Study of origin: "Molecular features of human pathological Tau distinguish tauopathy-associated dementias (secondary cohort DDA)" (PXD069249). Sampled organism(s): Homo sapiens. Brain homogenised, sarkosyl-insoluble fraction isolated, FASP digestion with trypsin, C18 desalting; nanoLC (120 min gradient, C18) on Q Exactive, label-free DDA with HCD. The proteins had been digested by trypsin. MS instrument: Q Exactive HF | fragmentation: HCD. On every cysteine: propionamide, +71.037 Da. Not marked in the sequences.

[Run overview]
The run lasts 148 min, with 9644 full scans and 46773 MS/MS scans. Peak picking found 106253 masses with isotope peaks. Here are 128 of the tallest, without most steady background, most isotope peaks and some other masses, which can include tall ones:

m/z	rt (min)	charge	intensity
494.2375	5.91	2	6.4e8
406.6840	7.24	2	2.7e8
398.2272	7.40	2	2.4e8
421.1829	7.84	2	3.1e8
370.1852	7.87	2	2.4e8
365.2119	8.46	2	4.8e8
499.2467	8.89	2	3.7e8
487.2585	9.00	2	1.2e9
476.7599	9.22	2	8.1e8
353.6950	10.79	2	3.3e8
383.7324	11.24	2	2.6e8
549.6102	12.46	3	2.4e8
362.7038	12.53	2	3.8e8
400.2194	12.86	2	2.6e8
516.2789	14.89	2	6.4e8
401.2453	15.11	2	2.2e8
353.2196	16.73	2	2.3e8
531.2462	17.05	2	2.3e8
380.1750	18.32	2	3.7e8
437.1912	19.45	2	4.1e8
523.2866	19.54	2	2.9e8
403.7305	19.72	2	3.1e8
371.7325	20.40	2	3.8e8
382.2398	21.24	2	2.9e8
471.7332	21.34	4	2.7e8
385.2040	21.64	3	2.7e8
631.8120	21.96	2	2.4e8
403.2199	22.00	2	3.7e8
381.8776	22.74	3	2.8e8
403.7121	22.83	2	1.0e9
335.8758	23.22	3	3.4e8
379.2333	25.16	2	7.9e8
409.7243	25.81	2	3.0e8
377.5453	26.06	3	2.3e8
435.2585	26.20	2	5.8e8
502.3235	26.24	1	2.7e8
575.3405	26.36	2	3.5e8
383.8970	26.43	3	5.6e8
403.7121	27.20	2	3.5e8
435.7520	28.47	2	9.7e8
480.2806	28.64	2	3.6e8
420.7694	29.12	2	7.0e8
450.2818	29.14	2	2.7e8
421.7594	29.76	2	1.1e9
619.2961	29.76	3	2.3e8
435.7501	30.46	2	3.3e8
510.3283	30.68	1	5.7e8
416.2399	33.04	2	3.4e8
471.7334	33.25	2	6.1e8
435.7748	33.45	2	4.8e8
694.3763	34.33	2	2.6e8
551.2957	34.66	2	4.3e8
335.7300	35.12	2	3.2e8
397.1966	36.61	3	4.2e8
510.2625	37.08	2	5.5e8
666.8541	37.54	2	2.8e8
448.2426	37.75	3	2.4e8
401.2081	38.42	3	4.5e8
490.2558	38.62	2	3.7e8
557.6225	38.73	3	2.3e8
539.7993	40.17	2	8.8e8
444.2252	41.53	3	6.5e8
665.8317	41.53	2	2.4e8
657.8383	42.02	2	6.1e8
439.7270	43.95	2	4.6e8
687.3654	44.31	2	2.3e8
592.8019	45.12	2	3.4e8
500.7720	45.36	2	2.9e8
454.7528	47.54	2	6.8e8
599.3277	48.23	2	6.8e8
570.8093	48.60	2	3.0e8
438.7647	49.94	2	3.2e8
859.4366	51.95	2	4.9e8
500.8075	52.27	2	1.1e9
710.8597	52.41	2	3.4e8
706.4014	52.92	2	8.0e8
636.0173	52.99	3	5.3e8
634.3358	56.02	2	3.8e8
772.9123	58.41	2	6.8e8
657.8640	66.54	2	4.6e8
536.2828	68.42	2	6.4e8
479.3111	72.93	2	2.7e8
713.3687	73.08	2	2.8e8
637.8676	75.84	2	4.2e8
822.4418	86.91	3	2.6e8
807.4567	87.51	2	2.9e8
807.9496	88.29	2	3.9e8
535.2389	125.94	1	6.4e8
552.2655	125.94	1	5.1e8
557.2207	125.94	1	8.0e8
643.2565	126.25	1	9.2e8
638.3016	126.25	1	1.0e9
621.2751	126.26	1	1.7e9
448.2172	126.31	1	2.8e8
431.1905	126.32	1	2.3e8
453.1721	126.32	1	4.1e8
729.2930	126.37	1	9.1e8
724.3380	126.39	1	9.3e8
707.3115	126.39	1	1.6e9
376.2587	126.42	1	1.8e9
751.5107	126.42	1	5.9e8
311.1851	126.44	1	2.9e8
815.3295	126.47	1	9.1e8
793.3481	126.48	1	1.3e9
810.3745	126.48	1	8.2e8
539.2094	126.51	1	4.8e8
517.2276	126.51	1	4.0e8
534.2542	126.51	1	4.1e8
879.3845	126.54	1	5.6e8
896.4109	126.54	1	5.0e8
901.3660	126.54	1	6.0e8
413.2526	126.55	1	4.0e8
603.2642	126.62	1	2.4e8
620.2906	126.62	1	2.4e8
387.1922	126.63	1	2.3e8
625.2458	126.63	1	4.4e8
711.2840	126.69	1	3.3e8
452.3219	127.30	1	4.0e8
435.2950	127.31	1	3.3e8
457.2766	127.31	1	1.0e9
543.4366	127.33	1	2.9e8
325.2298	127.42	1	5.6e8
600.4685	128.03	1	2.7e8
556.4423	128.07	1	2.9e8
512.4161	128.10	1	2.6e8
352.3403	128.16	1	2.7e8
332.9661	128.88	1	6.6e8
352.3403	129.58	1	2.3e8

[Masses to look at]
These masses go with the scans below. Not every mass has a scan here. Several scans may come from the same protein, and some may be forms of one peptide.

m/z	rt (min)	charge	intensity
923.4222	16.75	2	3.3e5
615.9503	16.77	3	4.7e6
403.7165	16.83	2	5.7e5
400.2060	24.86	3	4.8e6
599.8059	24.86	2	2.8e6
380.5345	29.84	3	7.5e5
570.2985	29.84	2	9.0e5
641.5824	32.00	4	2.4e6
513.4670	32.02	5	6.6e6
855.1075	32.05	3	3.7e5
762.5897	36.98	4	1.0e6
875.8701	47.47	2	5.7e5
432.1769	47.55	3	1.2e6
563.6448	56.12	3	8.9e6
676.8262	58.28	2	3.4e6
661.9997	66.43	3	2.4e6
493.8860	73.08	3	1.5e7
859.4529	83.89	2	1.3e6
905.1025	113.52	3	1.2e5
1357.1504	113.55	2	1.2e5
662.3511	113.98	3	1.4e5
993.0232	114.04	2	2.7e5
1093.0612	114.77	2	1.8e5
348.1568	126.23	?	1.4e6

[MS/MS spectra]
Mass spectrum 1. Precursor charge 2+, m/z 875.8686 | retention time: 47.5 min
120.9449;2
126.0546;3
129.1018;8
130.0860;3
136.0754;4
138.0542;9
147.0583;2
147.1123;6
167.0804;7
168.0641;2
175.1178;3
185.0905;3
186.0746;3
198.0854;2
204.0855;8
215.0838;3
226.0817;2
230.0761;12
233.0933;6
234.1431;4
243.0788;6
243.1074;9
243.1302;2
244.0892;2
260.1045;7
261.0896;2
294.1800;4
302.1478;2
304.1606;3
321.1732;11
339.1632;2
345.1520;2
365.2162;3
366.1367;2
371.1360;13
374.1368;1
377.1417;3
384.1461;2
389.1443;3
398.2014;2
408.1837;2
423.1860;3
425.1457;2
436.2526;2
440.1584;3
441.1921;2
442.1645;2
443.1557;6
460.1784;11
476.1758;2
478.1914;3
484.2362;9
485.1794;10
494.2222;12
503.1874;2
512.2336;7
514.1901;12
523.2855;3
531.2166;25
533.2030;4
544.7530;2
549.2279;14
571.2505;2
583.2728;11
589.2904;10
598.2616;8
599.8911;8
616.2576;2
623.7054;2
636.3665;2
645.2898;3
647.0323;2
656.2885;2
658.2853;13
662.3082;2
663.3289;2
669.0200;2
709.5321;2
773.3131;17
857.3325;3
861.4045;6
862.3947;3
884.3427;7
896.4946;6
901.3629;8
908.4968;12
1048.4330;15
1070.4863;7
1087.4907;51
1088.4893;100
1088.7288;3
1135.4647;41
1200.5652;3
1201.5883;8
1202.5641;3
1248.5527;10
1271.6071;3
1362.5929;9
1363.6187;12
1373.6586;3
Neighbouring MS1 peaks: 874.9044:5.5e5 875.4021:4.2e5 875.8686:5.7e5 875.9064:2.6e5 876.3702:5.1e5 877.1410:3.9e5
Matched peaks:
129.1018 → y(1)-H2O
130.0860 → y(1)-NH3
136.0754 → imm Y
147.1123 → y(1)
233.0933 → a(2)
234.1431 → y(2)
243.0788 → b(2)-H2O
261.0896 → b(2)
321.1732 → y(3)
371.1360 → b(3)-H2O
389.1443 → b(3)
425.1457 → internal CYS
484.2362 → y(4)
485.1794 → b(4)-H2O
503.1874 → b(4)
598.2616 → b(5)-H2O
616.2576 → y(10)-NH3 2+
658.2853 → y(5)
773.3131 → y(6)
884.3427 → y(7)-NH3
901.3629 → y(7)
1048.4330 → y(8)
1135.4647 → y(9)
1248.5527 → y(10)
1362.5929 → y(11)
Peptide matches:
- EMQNLSFQDCYSSK (probable)
Protein: Enoyl-CoA hydratase, mitochondrial (ECHS1, P30084)
Probably co-isolated: DNFTAIPEGTNGVEER (2+), giving y(1) 175.1178, b(2) 230.0761, y(2) 304.1606, b(3) 377.1417, b(4) 478.1914, b(5) 549.2279, y(5) 589.2904, b(6) 662.3082, y(8) 861.4045, y(10) 1087.4907, y(12) 1271.6071

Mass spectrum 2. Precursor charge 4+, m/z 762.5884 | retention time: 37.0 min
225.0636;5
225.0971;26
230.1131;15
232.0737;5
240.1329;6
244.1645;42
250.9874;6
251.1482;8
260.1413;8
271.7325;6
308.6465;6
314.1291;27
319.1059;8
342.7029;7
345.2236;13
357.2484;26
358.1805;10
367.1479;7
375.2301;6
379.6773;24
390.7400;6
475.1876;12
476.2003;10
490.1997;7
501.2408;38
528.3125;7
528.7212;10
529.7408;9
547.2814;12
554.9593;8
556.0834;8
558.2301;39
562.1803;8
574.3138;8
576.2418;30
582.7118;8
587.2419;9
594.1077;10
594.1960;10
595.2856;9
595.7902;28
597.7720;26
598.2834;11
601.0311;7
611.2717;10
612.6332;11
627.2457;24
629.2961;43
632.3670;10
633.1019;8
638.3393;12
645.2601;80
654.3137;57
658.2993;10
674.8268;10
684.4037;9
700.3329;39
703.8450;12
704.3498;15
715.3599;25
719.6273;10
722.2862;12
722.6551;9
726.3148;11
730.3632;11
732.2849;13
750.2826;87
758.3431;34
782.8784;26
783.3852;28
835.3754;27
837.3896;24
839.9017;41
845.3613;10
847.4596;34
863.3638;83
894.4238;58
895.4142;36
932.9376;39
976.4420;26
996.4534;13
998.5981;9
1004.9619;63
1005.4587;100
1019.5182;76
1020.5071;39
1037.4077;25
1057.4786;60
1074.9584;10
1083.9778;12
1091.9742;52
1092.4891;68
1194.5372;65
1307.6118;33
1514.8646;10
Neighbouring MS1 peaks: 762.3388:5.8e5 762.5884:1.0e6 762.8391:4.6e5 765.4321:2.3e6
Matched peaks:
225.0971 → b(2)
232.0737 → internal CG
251.1482 → internal LH
319.1059 → internal CGS
475.1876 → b(4)
501.2408 → y(4)
558.2301 → b(5)-H2O
576.2418 → b(5)
597.7720 → y(11) 2+
629.2961 → y(6)
654.3137 → y(12) 2+
700.3329 → y(7)
703.8450 → y(13) 2+
704.3498 → y(13) 2+ isotope
722.2862 → a(6)
730.3632 → y(14)-H2O 2+
732.2849 → b(6)-H2O
750.2826 → b(6)
782.8784 → y(15) 2+
783.3852 → y(15) 2+ isotope
835.3754 → a(7)
837.3896 → y(8)
839.9017 → y(16) 2+
845.3613 → b(7)-H2O
863.3638 → b(7)
894.4238 → y(9)
895.4142 → y(17)-H2O 2+
932.9376 → y(18) 2+
976.4420 → y(19) 2+
996.4534 → y(20)-NH3 2+
1004.9619 → y(20) 2+
1005.4587 → y(20) 2+ isotope
1037.4077 → b(8)
1057.4786 → y(10)
1091.9742 → y(21) 2+
1194.5372 → y(11)
1307.6118 → y(12)
Peptide matches:
- HSSYTCICGSGENSAVLHYGHAGAPNDR isolated at M+2 (confident)
Protein: Xaa-Pro dipeptidase (PEPD, P12955)

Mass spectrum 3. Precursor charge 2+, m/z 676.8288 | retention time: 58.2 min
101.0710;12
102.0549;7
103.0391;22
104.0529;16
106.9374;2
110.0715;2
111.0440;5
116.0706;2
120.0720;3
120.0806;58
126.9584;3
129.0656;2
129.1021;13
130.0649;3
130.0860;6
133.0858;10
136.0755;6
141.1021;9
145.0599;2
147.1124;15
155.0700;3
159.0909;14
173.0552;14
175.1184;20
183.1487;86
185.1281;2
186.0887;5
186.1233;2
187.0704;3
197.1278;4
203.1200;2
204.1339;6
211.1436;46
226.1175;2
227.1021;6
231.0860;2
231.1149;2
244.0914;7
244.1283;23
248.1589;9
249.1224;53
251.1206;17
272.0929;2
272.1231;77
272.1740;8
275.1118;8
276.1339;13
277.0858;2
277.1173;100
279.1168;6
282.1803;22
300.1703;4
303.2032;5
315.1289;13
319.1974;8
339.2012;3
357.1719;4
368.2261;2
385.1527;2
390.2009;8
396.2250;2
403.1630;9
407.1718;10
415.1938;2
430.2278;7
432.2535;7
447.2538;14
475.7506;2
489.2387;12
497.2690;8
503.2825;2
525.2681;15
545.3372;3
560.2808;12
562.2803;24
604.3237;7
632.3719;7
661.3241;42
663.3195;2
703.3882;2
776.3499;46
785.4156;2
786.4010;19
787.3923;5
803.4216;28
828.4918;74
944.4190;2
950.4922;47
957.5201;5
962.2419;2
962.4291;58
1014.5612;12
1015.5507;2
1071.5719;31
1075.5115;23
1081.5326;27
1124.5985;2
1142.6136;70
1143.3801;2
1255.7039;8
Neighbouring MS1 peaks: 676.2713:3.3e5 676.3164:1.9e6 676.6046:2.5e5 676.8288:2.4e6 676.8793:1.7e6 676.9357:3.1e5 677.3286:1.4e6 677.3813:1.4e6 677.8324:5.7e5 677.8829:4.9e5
Matched peaks:
101.0710 → imm Q
104.0529 → imm M
120.0806 → imm F
129.1021 → y(1)-H2O
130.0860 → y(1)-NH3
145.0599 → a(2)
147.1124 → y(1)
173.0552 → b(2)
244.1283 → a(3)
248.1589 → y(2)
272.1231 → b(3)
315.1289 → internal DQA
319.1974 → y(3)
385.1527 → b(4)-H2O
403.1630 → b(4)
407.1718 → internal MFQ
430.2278 → y(4)-NH3
447.2538 → y(4)
475.7506 → y(8) 2+
562.2803 → y(5)
785.4156 → y(7)-H2O
786.4010 → y(7)-NH3
803.4216 → y(7)
950.4922 → y(8)
1081.5326 → y(9)
Peptide matches:
- DGVMFQIDQATK (confident)
Protein: Mammalian ependymin-related protein 1 (EPDR1, Q9UM22)

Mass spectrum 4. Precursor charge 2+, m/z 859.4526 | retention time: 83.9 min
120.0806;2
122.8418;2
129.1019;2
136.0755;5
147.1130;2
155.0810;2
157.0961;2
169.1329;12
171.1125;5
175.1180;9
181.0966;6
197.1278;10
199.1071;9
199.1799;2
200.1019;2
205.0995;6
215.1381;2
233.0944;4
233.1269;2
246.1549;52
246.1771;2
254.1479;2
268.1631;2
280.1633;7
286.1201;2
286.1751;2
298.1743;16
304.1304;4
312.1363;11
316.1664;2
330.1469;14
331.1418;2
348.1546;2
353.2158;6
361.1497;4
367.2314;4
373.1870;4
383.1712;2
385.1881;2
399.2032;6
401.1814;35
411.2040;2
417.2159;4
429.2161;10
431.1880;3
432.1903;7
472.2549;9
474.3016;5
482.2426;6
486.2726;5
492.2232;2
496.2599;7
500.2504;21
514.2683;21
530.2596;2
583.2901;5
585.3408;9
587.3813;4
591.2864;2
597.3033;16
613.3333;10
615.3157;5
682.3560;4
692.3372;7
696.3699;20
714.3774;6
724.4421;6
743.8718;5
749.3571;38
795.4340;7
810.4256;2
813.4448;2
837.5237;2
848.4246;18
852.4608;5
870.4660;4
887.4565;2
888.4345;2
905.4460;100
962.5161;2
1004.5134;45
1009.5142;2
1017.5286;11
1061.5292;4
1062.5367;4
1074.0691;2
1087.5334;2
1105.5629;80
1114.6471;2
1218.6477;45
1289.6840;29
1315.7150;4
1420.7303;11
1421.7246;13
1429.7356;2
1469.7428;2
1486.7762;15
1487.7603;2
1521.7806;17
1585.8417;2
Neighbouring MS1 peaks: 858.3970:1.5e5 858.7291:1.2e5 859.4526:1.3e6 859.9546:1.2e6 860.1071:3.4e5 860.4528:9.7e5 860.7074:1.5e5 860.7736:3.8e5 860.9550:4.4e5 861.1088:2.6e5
Matched peaks:
129.1019 → internal VG-CO
157.0961 → internal VG
169.1329 → a(2)
171.1125 → internal PT-CO
175.1180 → y(1)
181.0966 → internal PT-H2O
197.1278 → b(2)
199.1071 → internal PT
215.1381 → internal LT
246.1549 → y(2)
268.1631 → internal ALT-H2O
280.1633 → b(3)-H2O
286.1201 → internal TMA-H2O
286.1751 → internal ALT
298.1743 → b(3)
304.1304 → internal TMA
312.1363 → internal PTM-H2O
316.1664 → internal MAL
330.1469 → internal PTM
401.1814 → internal PTMA
411.2040 → b(4)-H2O
417.2159 → internal TMAL
429.2161 → b(4)
472.2549 → a(5)
482.2426 → b(5)-H2O
492.2232 → y(4)
500.2504 → b(5)
514.2683 → internal PTMAL
585.3408 → a(6)
591.2864 → y(5)
613.3333 → b(6)
615.3157 → internal PTMALT
692.3372 → y(6)
696.3699 → b(7)-H2O
714.3774 → b(7)
749.3571 → y(7)
795.4340 → b(8)-H2O
813.4448 → b(8)
848.4246 → y(8)
852.4608 → b(9)-H2O
870.4660 → b(9)
905.4460 → y(9)
1004.5134 → y(10)
1105.5629 → y(11)
1218.6477 → y(12)
1289.6840 → y(13)
1420.7303 → y(14)
1421.7246 → y(14) isotope
1521.7806 → y(15)
Peptide matches:
- VPTMALTVGVGTVMDAR (confident)
Protein: Glucosamine-6-phosphate deaminase 1 (GNPDA1, P46926) (or a close relative)
Probably co-isolated: TMQALPYSTVGNSNNYLHLSVLR (3+), giving b(2) 233.0944, b(3) 361.1497, b(4) 432.1903, y(4) 474.3016, y(5) 587.3813, y(6) 724.4421, y(7) 837.5237, y(13) 1486.7762, y(14) 1585.8417

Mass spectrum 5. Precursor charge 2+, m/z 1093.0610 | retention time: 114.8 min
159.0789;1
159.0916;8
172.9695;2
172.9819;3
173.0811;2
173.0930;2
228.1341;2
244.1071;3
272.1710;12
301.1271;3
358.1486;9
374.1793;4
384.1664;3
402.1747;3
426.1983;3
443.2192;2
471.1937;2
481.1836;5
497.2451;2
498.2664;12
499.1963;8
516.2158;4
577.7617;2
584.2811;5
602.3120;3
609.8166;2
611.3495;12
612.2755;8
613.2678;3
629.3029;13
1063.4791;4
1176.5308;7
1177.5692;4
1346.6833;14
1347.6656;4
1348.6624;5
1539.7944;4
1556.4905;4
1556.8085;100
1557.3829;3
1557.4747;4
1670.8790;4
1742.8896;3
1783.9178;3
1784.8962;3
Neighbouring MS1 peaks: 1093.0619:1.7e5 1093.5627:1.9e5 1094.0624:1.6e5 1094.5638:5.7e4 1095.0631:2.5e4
Matched peaks:
159.0789 → b(2)
159.0916 → imm W
228.1341 → internal NI
244.1071 → internal GW
272.1710 → y(2)
301.1271 → internal WN
358.1486 → internal GWN
374.1793 → a(4)
384.1664 → b(4)-H2O
402.1747 → b(4)
498.2664 → y(4)
499.1963 → b(5)-NH3
516.2158 → b(5)
611.3495 → y(5)
612.2755 → b(6)-NH3
629.3029 → b(6)
1063.4791 → y(8)
1346.6833 → y(11)
1539.7944 → y(13)-NH3
1556.8085 → y(13)
1783.9178 → y(15)
1784.8962 → b(16)
Peptide matches:
- SAGWNIPIGLLYCDLPEPR (confident)
Protein: Serotransferrin (TF, P02787)

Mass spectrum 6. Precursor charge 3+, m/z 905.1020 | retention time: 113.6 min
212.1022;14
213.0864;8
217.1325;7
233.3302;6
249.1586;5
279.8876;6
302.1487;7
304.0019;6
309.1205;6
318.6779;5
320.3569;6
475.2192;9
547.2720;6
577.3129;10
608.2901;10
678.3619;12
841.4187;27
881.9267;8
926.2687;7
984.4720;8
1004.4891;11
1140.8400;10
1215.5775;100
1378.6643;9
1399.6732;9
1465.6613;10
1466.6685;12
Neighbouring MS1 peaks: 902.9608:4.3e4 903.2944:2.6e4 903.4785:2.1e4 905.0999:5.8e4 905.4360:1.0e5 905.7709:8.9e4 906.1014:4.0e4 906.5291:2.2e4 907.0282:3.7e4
Matched peaks:
212.1022 → internal PN
213.0864 → internal PD
577.3129 → y(5)
608.2901 → y(10) 2+
678.3619 → y(6)
841.4187 → y(7)
881.9267 → y(15) 2+
1004.4891 → y(8)
1215.5775 → y(10)
1378.6643 → y(11)
1465.6613 → y(12)
1466.6685 → y(12) isotope
Peptide matches:
- VDYLTPDFPSLSYPNYYTLMTGR (probable)
Protein: Glycerophosphocholine cholinephosphodiesterase ENPP6 (ENPP6, Q6UWR7)

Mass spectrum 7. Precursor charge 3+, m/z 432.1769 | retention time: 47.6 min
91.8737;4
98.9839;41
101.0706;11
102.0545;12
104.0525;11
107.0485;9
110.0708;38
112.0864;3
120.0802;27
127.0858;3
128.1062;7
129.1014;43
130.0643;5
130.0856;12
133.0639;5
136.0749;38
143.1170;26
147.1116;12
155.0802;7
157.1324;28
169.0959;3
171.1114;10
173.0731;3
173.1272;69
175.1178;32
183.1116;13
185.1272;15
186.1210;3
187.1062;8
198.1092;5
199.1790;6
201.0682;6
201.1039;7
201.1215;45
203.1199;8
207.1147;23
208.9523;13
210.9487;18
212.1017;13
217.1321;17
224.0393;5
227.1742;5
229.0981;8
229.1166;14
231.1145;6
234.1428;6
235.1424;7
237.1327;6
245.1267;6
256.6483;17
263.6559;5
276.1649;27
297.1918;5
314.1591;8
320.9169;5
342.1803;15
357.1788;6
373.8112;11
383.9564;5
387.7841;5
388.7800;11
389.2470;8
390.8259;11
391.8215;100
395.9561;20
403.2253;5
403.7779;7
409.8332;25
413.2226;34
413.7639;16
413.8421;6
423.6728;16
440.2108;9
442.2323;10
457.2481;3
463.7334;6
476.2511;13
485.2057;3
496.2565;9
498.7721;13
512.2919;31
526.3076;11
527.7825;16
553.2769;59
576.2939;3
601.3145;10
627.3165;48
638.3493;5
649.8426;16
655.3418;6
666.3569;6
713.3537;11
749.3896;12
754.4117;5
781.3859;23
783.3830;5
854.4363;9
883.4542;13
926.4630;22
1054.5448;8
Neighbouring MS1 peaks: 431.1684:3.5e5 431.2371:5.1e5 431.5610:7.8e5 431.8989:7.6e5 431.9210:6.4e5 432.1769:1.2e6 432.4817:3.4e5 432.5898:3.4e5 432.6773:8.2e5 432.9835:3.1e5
Matched peaks: -
Peptide matches: no peptide assigned

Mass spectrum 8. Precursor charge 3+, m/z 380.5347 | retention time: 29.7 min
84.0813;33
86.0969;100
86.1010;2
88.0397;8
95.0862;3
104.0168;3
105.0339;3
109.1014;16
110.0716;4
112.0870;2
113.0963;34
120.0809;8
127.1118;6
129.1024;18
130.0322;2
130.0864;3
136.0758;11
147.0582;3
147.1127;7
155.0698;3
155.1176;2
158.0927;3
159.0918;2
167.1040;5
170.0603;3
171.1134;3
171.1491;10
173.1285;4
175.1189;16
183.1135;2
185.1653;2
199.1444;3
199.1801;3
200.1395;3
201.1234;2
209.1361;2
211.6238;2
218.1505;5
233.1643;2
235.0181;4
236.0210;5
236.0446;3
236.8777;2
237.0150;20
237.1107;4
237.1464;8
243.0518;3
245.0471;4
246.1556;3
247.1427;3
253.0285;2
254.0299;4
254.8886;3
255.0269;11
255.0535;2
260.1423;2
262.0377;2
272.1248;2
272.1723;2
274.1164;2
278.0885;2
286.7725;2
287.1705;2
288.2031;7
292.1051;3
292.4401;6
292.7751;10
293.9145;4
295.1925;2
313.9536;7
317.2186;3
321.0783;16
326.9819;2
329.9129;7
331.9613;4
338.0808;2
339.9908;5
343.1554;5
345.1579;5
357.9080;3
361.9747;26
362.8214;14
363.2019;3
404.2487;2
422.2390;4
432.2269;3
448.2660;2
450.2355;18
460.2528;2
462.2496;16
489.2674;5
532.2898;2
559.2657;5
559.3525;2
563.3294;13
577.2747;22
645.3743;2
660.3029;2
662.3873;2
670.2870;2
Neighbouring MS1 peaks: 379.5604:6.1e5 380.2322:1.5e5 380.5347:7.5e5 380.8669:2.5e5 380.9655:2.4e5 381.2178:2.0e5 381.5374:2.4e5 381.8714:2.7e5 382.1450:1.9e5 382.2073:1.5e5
Matched peaks:
84.0813 → imm K-NH3
86.0969 → imm L/I
88.0397 → imm D
112.0870 → imm R-NH3
136.0758 → imm Y
158.0927 → y(1)-NH3
175.1189 → y(1)
183.1135 → b(2)-NH3
200.1395 → b(2)
287.1705 → b(3)
288.2031 → y(2)
422.2390 → a(4)
432.2269 → b(4)-H2O
450.2355 → b(4)
462.2496 → y(3)
559.2657 → y(4)-H2O
577.2747 → y(4)
Peptide matches:
- KASYLDCIR (confident)
Protein: Serotransferrin (TF, P02787)

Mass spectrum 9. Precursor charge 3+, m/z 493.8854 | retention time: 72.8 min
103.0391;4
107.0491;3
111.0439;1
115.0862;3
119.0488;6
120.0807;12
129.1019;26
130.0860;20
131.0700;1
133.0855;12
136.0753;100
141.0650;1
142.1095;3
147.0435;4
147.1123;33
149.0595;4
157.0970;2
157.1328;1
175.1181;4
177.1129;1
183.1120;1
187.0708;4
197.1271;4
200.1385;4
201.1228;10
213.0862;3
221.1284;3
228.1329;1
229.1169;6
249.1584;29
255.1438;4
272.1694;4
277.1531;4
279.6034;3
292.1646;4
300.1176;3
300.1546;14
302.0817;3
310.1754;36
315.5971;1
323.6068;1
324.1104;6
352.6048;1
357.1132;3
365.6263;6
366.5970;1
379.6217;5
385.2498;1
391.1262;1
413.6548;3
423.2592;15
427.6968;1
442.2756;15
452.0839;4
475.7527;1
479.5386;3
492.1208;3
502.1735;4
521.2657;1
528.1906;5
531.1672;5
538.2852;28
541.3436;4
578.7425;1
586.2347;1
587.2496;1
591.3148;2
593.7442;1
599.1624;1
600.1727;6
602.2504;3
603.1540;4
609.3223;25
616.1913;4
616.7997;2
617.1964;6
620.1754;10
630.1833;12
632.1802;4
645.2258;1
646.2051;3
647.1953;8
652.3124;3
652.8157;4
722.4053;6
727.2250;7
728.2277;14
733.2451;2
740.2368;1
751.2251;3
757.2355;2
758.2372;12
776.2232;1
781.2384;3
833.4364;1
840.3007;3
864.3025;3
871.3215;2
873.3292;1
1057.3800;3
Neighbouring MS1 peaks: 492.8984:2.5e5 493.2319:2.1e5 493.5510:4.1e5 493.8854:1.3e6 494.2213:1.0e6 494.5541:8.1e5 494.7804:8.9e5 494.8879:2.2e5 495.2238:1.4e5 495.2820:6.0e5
Matched peaks:
120.0807 → imm F
136.0753 → imm Y
175.1181 → y(1)
221.1284 → a(2)
255.1438 → y(2)-NH3
272.1694 → y(2)
385.2498 → y(3)
442.2756 → y(4)
541.3436 → y(5)
647.1953 → b(5)
776.2232 → b(6)
833.4364 → y(7)
Peptide matches:
- TFNMDEYVGLPR, carrying a potassium ion in place of a proton (+37.956 Da) at an undetermined site (likely)
Protein: Glucosamine-6-phosphate deaminase 1 (GNPDA1, P46926) (or a close relative), if the peptide is right

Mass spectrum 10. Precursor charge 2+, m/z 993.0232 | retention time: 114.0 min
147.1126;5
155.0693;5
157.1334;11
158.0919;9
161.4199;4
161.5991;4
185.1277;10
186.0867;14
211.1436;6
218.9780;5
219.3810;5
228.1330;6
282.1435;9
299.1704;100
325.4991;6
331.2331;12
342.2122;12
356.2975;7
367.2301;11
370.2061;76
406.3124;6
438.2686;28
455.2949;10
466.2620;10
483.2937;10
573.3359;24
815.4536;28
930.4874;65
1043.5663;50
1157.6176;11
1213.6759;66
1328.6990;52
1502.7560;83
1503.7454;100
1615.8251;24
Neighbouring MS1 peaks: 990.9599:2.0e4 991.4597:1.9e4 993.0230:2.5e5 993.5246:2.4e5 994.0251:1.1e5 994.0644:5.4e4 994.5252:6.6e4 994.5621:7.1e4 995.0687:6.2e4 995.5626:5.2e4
Matched peaks:
147.1126 → y(1)
157.1334 → a(2)
158.0919 → internal NA-CO
185.1277 → b(2)
186.0867 → internal NA
228.1330 → internal LN
282.1435 → b(3)-NH3
299.1704 → b(3)
331.2331 → y(3)
342.2122 → a(4)
370.2061 → b(4)
455.2949 → a(5)
466.2620 → b(5)-NH3
483.2937 → b(5)
573.3359 → y(5)
815.4536 → y(7)
930.4874 → y(8)
1043.5663 → y(9)
1213.6759 → y(11)
1328.6990 → y(12)
1502.7560 → y(13)
1615.8251 → y(14)
Peptide matches:
- ALNALCDGLIDELNQALK (confident)
Protein: Enoyl-CoA hydratase, mitochondrial (ECHS1, P30084)

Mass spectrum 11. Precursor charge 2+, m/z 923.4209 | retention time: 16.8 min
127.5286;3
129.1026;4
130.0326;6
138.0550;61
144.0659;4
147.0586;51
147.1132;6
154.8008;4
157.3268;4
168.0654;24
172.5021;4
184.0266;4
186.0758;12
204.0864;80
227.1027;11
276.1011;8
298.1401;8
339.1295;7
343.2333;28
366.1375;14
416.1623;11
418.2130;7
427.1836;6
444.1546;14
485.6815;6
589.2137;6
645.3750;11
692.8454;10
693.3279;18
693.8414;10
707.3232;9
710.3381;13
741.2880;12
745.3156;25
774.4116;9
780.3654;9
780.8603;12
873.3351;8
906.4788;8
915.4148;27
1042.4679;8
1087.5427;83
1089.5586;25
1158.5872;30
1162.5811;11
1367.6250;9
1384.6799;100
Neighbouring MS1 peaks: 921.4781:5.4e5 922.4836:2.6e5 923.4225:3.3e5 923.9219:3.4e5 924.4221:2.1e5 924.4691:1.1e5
Matched peaks:
129.1026 → y(1)-H2O
147.1132 → y(1)
298.1401 → internal PEA
343.2333 → y(3)
444.1546 → b(4)-H2O
645.3750 → y(5)
692.8454 → y(12) 2+
741.2880 → b(7)-H2O
745.3156 → internal PTDECK
774.4116 → y(6)
1087.5427 → y(9)
1158.5872 → y(10)
1384.6799 → y(12)
Peptide matches:
- EGTCPEAPTDECKPVK (probable)
Protein: Serotransferrin (TF, P02787)

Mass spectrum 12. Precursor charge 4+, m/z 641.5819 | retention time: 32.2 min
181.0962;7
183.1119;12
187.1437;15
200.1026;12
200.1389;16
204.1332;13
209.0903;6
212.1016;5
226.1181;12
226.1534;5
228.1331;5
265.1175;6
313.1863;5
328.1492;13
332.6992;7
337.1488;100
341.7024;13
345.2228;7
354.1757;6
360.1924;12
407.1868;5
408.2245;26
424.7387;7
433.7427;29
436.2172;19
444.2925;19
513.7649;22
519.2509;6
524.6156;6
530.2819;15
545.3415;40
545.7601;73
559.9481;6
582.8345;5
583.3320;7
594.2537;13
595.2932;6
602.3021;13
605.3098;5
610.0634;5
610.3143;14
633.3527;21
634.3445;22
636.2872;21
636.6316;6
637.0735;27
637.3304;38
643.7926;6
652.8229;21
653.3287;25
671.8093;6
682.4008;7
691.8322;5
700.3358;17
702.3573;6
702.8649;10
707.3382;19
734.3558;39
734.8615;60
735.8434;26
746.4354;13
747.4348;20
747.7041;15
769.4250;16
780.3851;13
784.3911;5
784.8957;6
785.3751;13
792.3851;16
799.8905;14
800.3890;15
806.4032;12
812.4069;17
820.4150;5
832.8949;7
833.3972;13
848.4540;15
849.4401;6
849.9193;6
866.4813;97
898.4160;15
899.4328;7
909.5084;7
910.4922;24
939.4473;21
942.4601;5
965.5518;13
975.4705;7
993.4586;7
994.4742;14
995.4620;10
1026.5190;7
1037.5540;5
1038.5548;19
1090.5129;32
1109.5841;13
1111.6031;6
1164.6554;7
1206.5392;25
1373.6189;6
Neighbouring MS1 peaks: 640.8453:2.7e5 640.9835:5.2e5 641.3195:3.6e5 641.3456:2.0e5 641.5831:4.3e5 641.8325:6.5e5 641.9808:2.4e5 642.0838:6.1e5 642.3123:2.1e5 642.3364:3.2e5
Matched peaks:
226.1534 → b(2)
313.1863 → internal LAQ
332.6992 → y(6)-H2O 2+
341.7024 → y(6) 2+
345.2228 → y(3)
424.7387 → y(8)-H2O 2+
433.7427 → y(8) 2+
444.2925 → y(4)
530.2819 → y(14) 3+
545.3415 → y(5)
582.8345 → y(11) 2+
583.3320 → y(11) 2+ isotope
637.0735 → precursor-H2O 4+
637.3304 → precursor-NH3 4+
643.7926 → b(10) 2+
682.4008 → y(6)
691.8322 → b(11)-NH3 2+
700.3358 → b(11) 2+
707.3382 → b(18) 3+
735.8434 → b(12) 2+
769.4250 → y(7)
799.8905 → b(13) 2+
800.3890 → b(13) 2+ isotope
812.4069 → y(21) 3+
866.4813 → y(8)
965.5518 → y(9)
975.4705 → b(8)
1164.6554 → y(11)
Peptide matches:
- KPVDEYKDCHLAQVPSHTVVAR (confident)
Protein: Serotransferrin (TF, P02787)

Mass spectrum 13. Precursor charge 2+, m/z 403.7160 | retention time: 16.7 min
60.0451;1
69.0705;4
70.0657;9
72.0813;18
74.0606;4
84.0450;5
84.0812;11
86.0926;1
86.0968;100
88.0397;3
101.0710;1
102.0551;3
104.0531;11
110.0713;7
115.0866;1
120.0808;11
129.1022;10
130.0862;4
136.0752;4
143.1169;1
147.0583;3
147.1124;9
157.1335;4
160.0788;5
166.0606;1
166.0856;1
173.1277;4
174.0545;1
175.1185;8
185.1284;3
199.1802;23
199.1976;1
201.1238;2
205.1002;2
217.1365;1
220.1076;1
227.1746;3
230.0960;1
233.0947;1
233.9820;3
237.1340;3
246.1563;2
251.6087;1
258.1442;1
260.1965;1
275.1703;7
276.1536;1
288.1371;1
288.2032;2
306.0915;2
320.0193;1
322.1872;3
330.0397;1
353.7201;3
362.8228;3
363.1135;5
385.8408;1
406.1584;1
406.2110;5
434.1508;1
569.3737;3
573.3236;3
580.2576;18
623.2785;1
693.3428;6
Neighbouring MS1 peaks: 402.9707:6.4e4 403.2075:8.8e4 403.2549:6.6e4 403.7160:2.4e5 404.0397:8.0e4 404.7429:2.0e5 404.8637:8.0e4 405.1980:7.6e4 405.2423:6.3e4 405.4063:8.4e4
Matched peaks:
84.0812 → imm K-NH3
86.0968 → imm L/I
104.0531 → imm M
129.1022 → y(1)-H2O
130.0862 → y(1)-NH3
147.1124 → y(1)
199.1802 → a(2)
201.1238 → y(2)-NH3
227.1746 → b(2)
258.1442 → y(3)-NH3
275.1703 → y(3)
288.1371 → internal IC
306.0915 → internal CM
363.1135 → internal CMG
406.2110 → y(4)
434.1508 → internal CMGA
580.2576 → y(5)
693.3428 → y(6)
Peptide matches:
- IICMGAK (confident)
Protein: Gamma-glutamylcyclotransferase (GGCT, O75223)

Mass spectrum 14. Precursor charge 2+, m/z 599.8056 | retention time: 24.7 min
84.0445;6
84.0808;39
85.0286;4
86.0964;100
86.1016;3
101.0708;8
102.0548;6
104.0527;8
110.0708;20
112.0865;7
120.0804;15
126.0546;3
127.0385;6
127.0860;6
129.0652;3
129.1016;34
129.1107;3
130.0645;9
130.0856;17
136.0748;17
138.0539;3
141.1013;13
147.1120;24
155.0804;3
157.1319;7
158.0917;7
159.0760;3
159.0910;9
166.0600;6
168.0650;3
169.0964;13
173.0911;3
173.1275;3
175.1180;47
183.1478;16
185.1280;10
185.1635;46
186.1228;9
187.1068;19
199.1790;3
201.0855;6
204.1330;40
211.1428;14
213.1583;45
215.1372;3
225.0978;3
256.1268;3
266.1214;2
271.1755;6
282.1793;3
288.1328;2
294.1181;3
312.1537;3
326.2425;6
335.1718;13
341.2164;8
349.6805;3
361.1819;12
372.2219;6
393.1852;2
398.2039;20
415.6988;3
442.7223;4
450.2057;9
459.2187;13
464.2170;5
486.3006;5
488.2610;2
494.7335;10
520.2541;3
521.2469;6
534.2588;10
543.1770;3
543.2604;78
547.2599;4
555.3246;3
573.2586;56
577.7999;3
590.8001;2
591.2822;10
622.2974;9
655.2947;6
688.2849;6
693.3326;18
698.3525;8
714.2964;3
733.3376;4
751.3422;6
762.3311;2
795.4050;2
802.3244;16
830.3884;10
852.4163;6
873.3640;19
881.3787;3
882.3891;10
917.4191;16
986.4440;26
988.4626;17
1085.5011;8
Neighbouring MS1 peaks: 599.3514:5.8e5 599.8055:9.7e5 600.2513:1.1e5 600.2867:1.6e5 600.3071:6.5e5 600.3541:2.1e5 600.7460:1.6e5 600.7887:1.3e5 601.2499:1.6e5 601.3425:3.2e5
Matched peaks:
84.0808 → imm K-NH3
86.0964 → imm L/I
104.0527 → imm M
110.0708 → imm H
129.1016 → y(1)-H2O
130.0856 → y(1)-NH3
141.1013 → internal PA-CO
147.1120 → y(1)
155.0804 → internal AT-H2O
159.0760 → internal AS
159.0910 → imm W
169.0964 → internal PA
173.0911 → internal AT
183.1478 → a(2)
186.1228 → y(2)-H2O
187.1068 → y(2)-NH3
204.1330 → y(2)
211.1428 → b(2)
225.0978 → internal SH
256.1268 → internal PAS
282.1793 → b(3)
288.1328 → internal TW
335.1718 → y(3)
393.1852 → internal PASH
415.6988 → y(7) 2+
450.2057 → y(8)-H2O 2+
459.2187 → y(8) 2+
488.2610 → b(5)-H2O
494.7335 → y(9) 2+
521.2469 → y(4)
534.2588 → y(10)-H2O 2+
543.2604 → y(10) 2+
590.8001 → precursor-H2O 2+
591.2822 → precursor-NH3 2+
622.2974 → y(5)
693.3326 → y(6)
830.3884 → y(7)
917.4191 → y(8)
988.4626 → y(9)
1085.5011 → y(10)
Peptide matches:
- LPASHATWMGK (confident)
Protein: Xaa-Pro dipeptidase (PEPD, P12955)

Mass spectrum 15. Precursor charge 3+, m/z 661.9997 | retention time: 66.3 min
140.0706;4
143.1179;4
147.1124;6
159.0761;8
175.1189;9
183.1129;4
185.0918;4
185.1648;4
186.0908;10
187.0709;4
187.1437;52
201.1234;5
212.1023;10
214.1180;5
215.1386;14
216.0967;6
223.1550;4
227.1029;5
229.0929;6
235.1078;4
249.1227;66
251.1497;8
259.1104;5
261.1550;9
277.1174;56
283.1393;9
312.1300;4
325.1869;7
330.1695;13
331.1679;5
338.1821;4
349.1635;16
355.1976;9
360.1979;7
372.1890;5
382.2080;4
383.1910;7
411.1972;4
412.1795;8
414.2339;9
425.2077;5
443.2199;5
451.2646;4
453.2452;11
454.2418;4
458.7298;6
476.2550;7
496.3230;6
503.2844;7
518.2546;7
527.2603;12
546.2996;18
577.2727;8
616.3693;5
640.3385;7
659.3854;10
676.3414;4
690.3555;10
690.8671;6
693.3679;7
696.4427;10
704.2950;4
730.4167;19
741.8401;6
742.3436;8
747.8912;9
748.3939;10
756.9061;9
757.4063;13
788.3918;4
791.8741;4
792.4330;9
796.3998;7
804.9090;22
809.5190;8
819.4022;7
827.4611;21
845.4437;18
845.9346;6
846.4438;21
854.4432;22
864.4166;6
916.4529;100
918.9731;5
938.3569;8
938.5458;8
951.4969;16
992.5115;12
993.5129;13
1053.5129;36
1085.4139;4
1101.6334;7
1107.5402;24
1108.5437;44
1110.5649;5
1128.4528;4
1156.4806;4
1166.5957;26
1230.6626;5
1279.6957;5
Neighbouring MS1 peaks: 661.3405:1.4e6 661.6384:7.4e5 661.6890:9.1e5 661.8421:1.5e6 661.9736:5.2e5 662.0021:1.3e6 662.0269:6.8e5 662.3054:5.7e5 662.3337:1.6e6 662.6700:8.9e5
Matched peaks:
175.1189 → y(1)
187.1437 → internal TI-CO
214.1180 → internal VN
215.1386 → internal TI
216.0967 → internal NT
223.1550 → internal LH-CO
227.1029 → internal PE
229.0929 → internal NN
249.1227 → a(2)
251.1497 → internal LH
259.1104 → b(2)-H2O
277.1174 → b(2)
349.1635 → y(2)
458.7298 → y(7) 2+
518.2546 → y(8)-H2O 2+
527.2603 → y(8) 2+
577.2727 → y(4)
640.3385 → y(10) 2+
690.3555 → y(5)
690.8671 → y(11) 2+
742.3436 → internal PEIVEC
747.8912 → y(12) 2+
748.3939 → y(12) 2+ isotope
796.3998 → y(13)-NH3 2+
804.9090 → y(13) 2+
819.4022 → y(6)
845.4437 → y(14)-H2O 2+
845.9346 → y(14)-NH3 2+
854.4432 → y(14) 2+
916.4529 → y(7)
918.9731 → y(15) 2+
1053.5129 → y(8)
1166.5957 → y(9)
Peptide matches:
- FEVNNTILHPEIVECR (probable)
Protein: Xaa-Pro dipeptidase (PEPD, P12955)

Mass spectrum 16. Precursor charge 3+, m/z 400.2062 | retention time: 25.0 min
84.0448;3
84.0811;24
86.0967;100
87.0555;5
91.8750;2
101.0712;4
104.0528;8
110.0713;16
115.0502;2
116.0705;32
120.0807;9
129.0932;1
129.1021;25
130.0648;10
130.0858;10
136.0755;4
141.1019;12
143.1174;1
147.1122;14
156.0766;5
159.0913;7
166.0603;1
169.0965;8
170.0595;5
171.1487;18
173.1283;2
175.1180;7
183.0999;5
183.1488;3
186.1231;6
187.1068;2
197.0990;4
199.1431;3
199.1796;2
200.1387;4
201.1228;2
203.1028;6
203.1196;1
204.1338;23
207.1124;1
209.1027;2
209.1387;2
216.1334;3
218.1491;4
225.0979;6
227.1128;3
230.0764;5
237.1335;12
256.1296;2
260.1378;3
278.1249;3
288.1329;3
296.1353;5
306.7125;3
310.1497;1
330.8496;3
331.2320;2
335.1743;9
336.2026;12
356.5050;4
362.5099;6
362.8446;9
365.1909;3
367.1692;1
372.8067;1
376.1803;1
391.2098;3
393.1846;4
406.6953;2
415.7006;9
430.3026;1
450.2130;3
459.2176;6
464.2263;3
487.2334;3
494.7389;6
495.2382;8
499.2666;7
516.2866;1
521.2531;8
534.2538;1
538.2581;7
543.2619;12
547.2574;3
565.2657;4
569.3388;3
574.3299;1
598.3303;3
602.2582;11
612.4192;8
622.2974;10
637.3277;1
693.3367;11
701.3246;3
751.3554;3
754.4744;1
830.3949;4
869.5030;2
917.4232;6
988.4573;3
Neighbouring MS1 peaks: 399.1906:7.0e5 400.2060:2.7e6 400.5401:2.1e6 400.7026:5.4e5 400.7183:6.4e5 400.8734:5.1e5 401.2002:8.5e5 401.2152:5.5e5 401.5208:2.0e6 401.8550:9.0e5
The same neutral mass as scan 14, in a different charge state and at about the same time. Shared peaks include scan 14's y(6), y(7), y(7) 2+, y(8), y(8) 2+, y(9), y(9) 2+ and y(10) 2+.
Matched peaks:
84.0811 → imm K-NH3
86.0967 → imm L/I
104.0528 → imm M
110.0713 → imm H
129.1021 → y(1)-H2O
130.0858 → y(1)-NH3
141.1019 → internal PA-CO
147.1122 → y(1)
159.0913 → imm W
169.0965 → internal PA
183.1488 → a(2)
186.1231 → y(2)-H2O
187.1068 → y(2)-NH3
204.1338 → y(2)
209.1027 → internal HA
225.0979 → internal SH
256.1296 → internal PAS
260.1378 → internal TW-CO
278.1249 → internal ASH-H2O
288.1329 → internal TW
296.1353 → internal ASH
310.1497 → internal HAT
335.1743 → y(3)
362.5099 → y(10) 3+
367.1692 → internal ASHA
393.1846 → internal PASH
406.6953 → y(7)-H2O 2+
415.7006 → y(7) 2+
450.2130 → y(8)-H2O 2+
459.2176 → y(8) 2+
464.2263 → internal PASHA
494.7389 → y(9) 2+
521.2531 → y(4)
534.2538 → y(10)-H2O 2+
543.2619 → y(10) 2+
622.2974 → y(5)
693.3367 → y(6)
830.3949 → y(7)
917.4232 → y(8)
988.4573 → y(9)
Peptide matches:
- LPASHATWMGK (confident)
Protein: Xaa-Pro dipeptidase (PEPD, P12955)

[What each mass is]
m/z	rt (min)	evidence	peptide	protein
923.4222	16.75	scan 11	EGTCPEAPTDECKPVK	TF
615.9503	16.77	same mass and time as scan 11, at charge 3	EGTCPEAPTDECKPVK	TF
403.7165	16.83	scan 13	IICMGAK	GGCT
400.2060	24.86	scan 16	LPASHATWMGK	PEPD
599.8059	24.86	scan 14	LPASHATWMGK	PEPD
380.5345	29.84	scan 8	KASYLDCIR	TF
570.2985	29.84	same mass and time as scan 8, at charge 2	KASYLDCIR	TF
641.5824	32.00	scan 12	KPVDEYKDCHLAQVPSHTVVAR	TF
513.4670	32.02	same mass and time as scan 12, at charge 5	KPVDEYKDCHLAQVPSHTVVAR	TF
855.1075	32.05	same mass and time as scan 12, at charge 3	KPVDEYKDCHLAQVPSHTVVAR	TF
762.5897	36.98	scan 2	HSSYTCICGSGENSAVLHYGHAGAPNDR isolated at M+2	PEPD
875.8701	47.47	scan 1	EMQNLSFQDCYSSK	ECHS1
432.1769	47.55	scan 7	unknown	-
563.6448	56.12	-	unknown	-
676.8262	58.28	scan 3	DGVMFQIDQATK	EPDR1
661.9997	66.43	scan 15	FEVNNTILHPEIVECR	PEPD
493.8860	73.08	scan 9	TFNMDEYVGLPR and a potassium ion in place of a proton (+37.956 Da), position not fixed by the fragments (uncertain)	GNPDA1 (or a close relative), if the peptide is right
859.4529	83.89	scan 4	VPTMALTVGVGTVMDAR	GNPDA1 (or a close relative)
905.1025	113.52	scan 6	VDYLTPDFPSLSYPNYYTLMTGR	ENPP6
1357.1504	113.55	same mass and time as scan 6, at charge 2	VDYLTPDFPSLSYPNYYTLMTGR	ENPP6
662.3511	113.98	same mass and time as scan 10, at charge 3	ALNALCDGLIDELNQALK	ECHS1
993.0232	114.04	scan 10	ALNALCDGLIDELNQALK	ECHS1
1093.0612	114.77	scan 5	SAGWNIPIGLLYCDLPEPR	TF
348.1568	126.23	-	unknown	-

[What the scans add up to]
- Scans 1 and 10: 2 peptides of Enoyl-CoA hydratase, mitochondrial (ECHS1, P30084). These scans cover residues 57-74 and 102-115 of its 290 residues.
- Scans 2, 14, 15 and 16: 3 peptides of Xaa-Pro dipeptidase (PEPD, P12955). These scans cover residues 100-110, 169-184 and 238-265 of its 493 residues.
- Scans 5, 8, 11 and 12: 4 peptides of Serotransferrin (TF, P02787). These scans cover residues 61-69, 144-162, 252-273 and 347-362 of its 698 residues.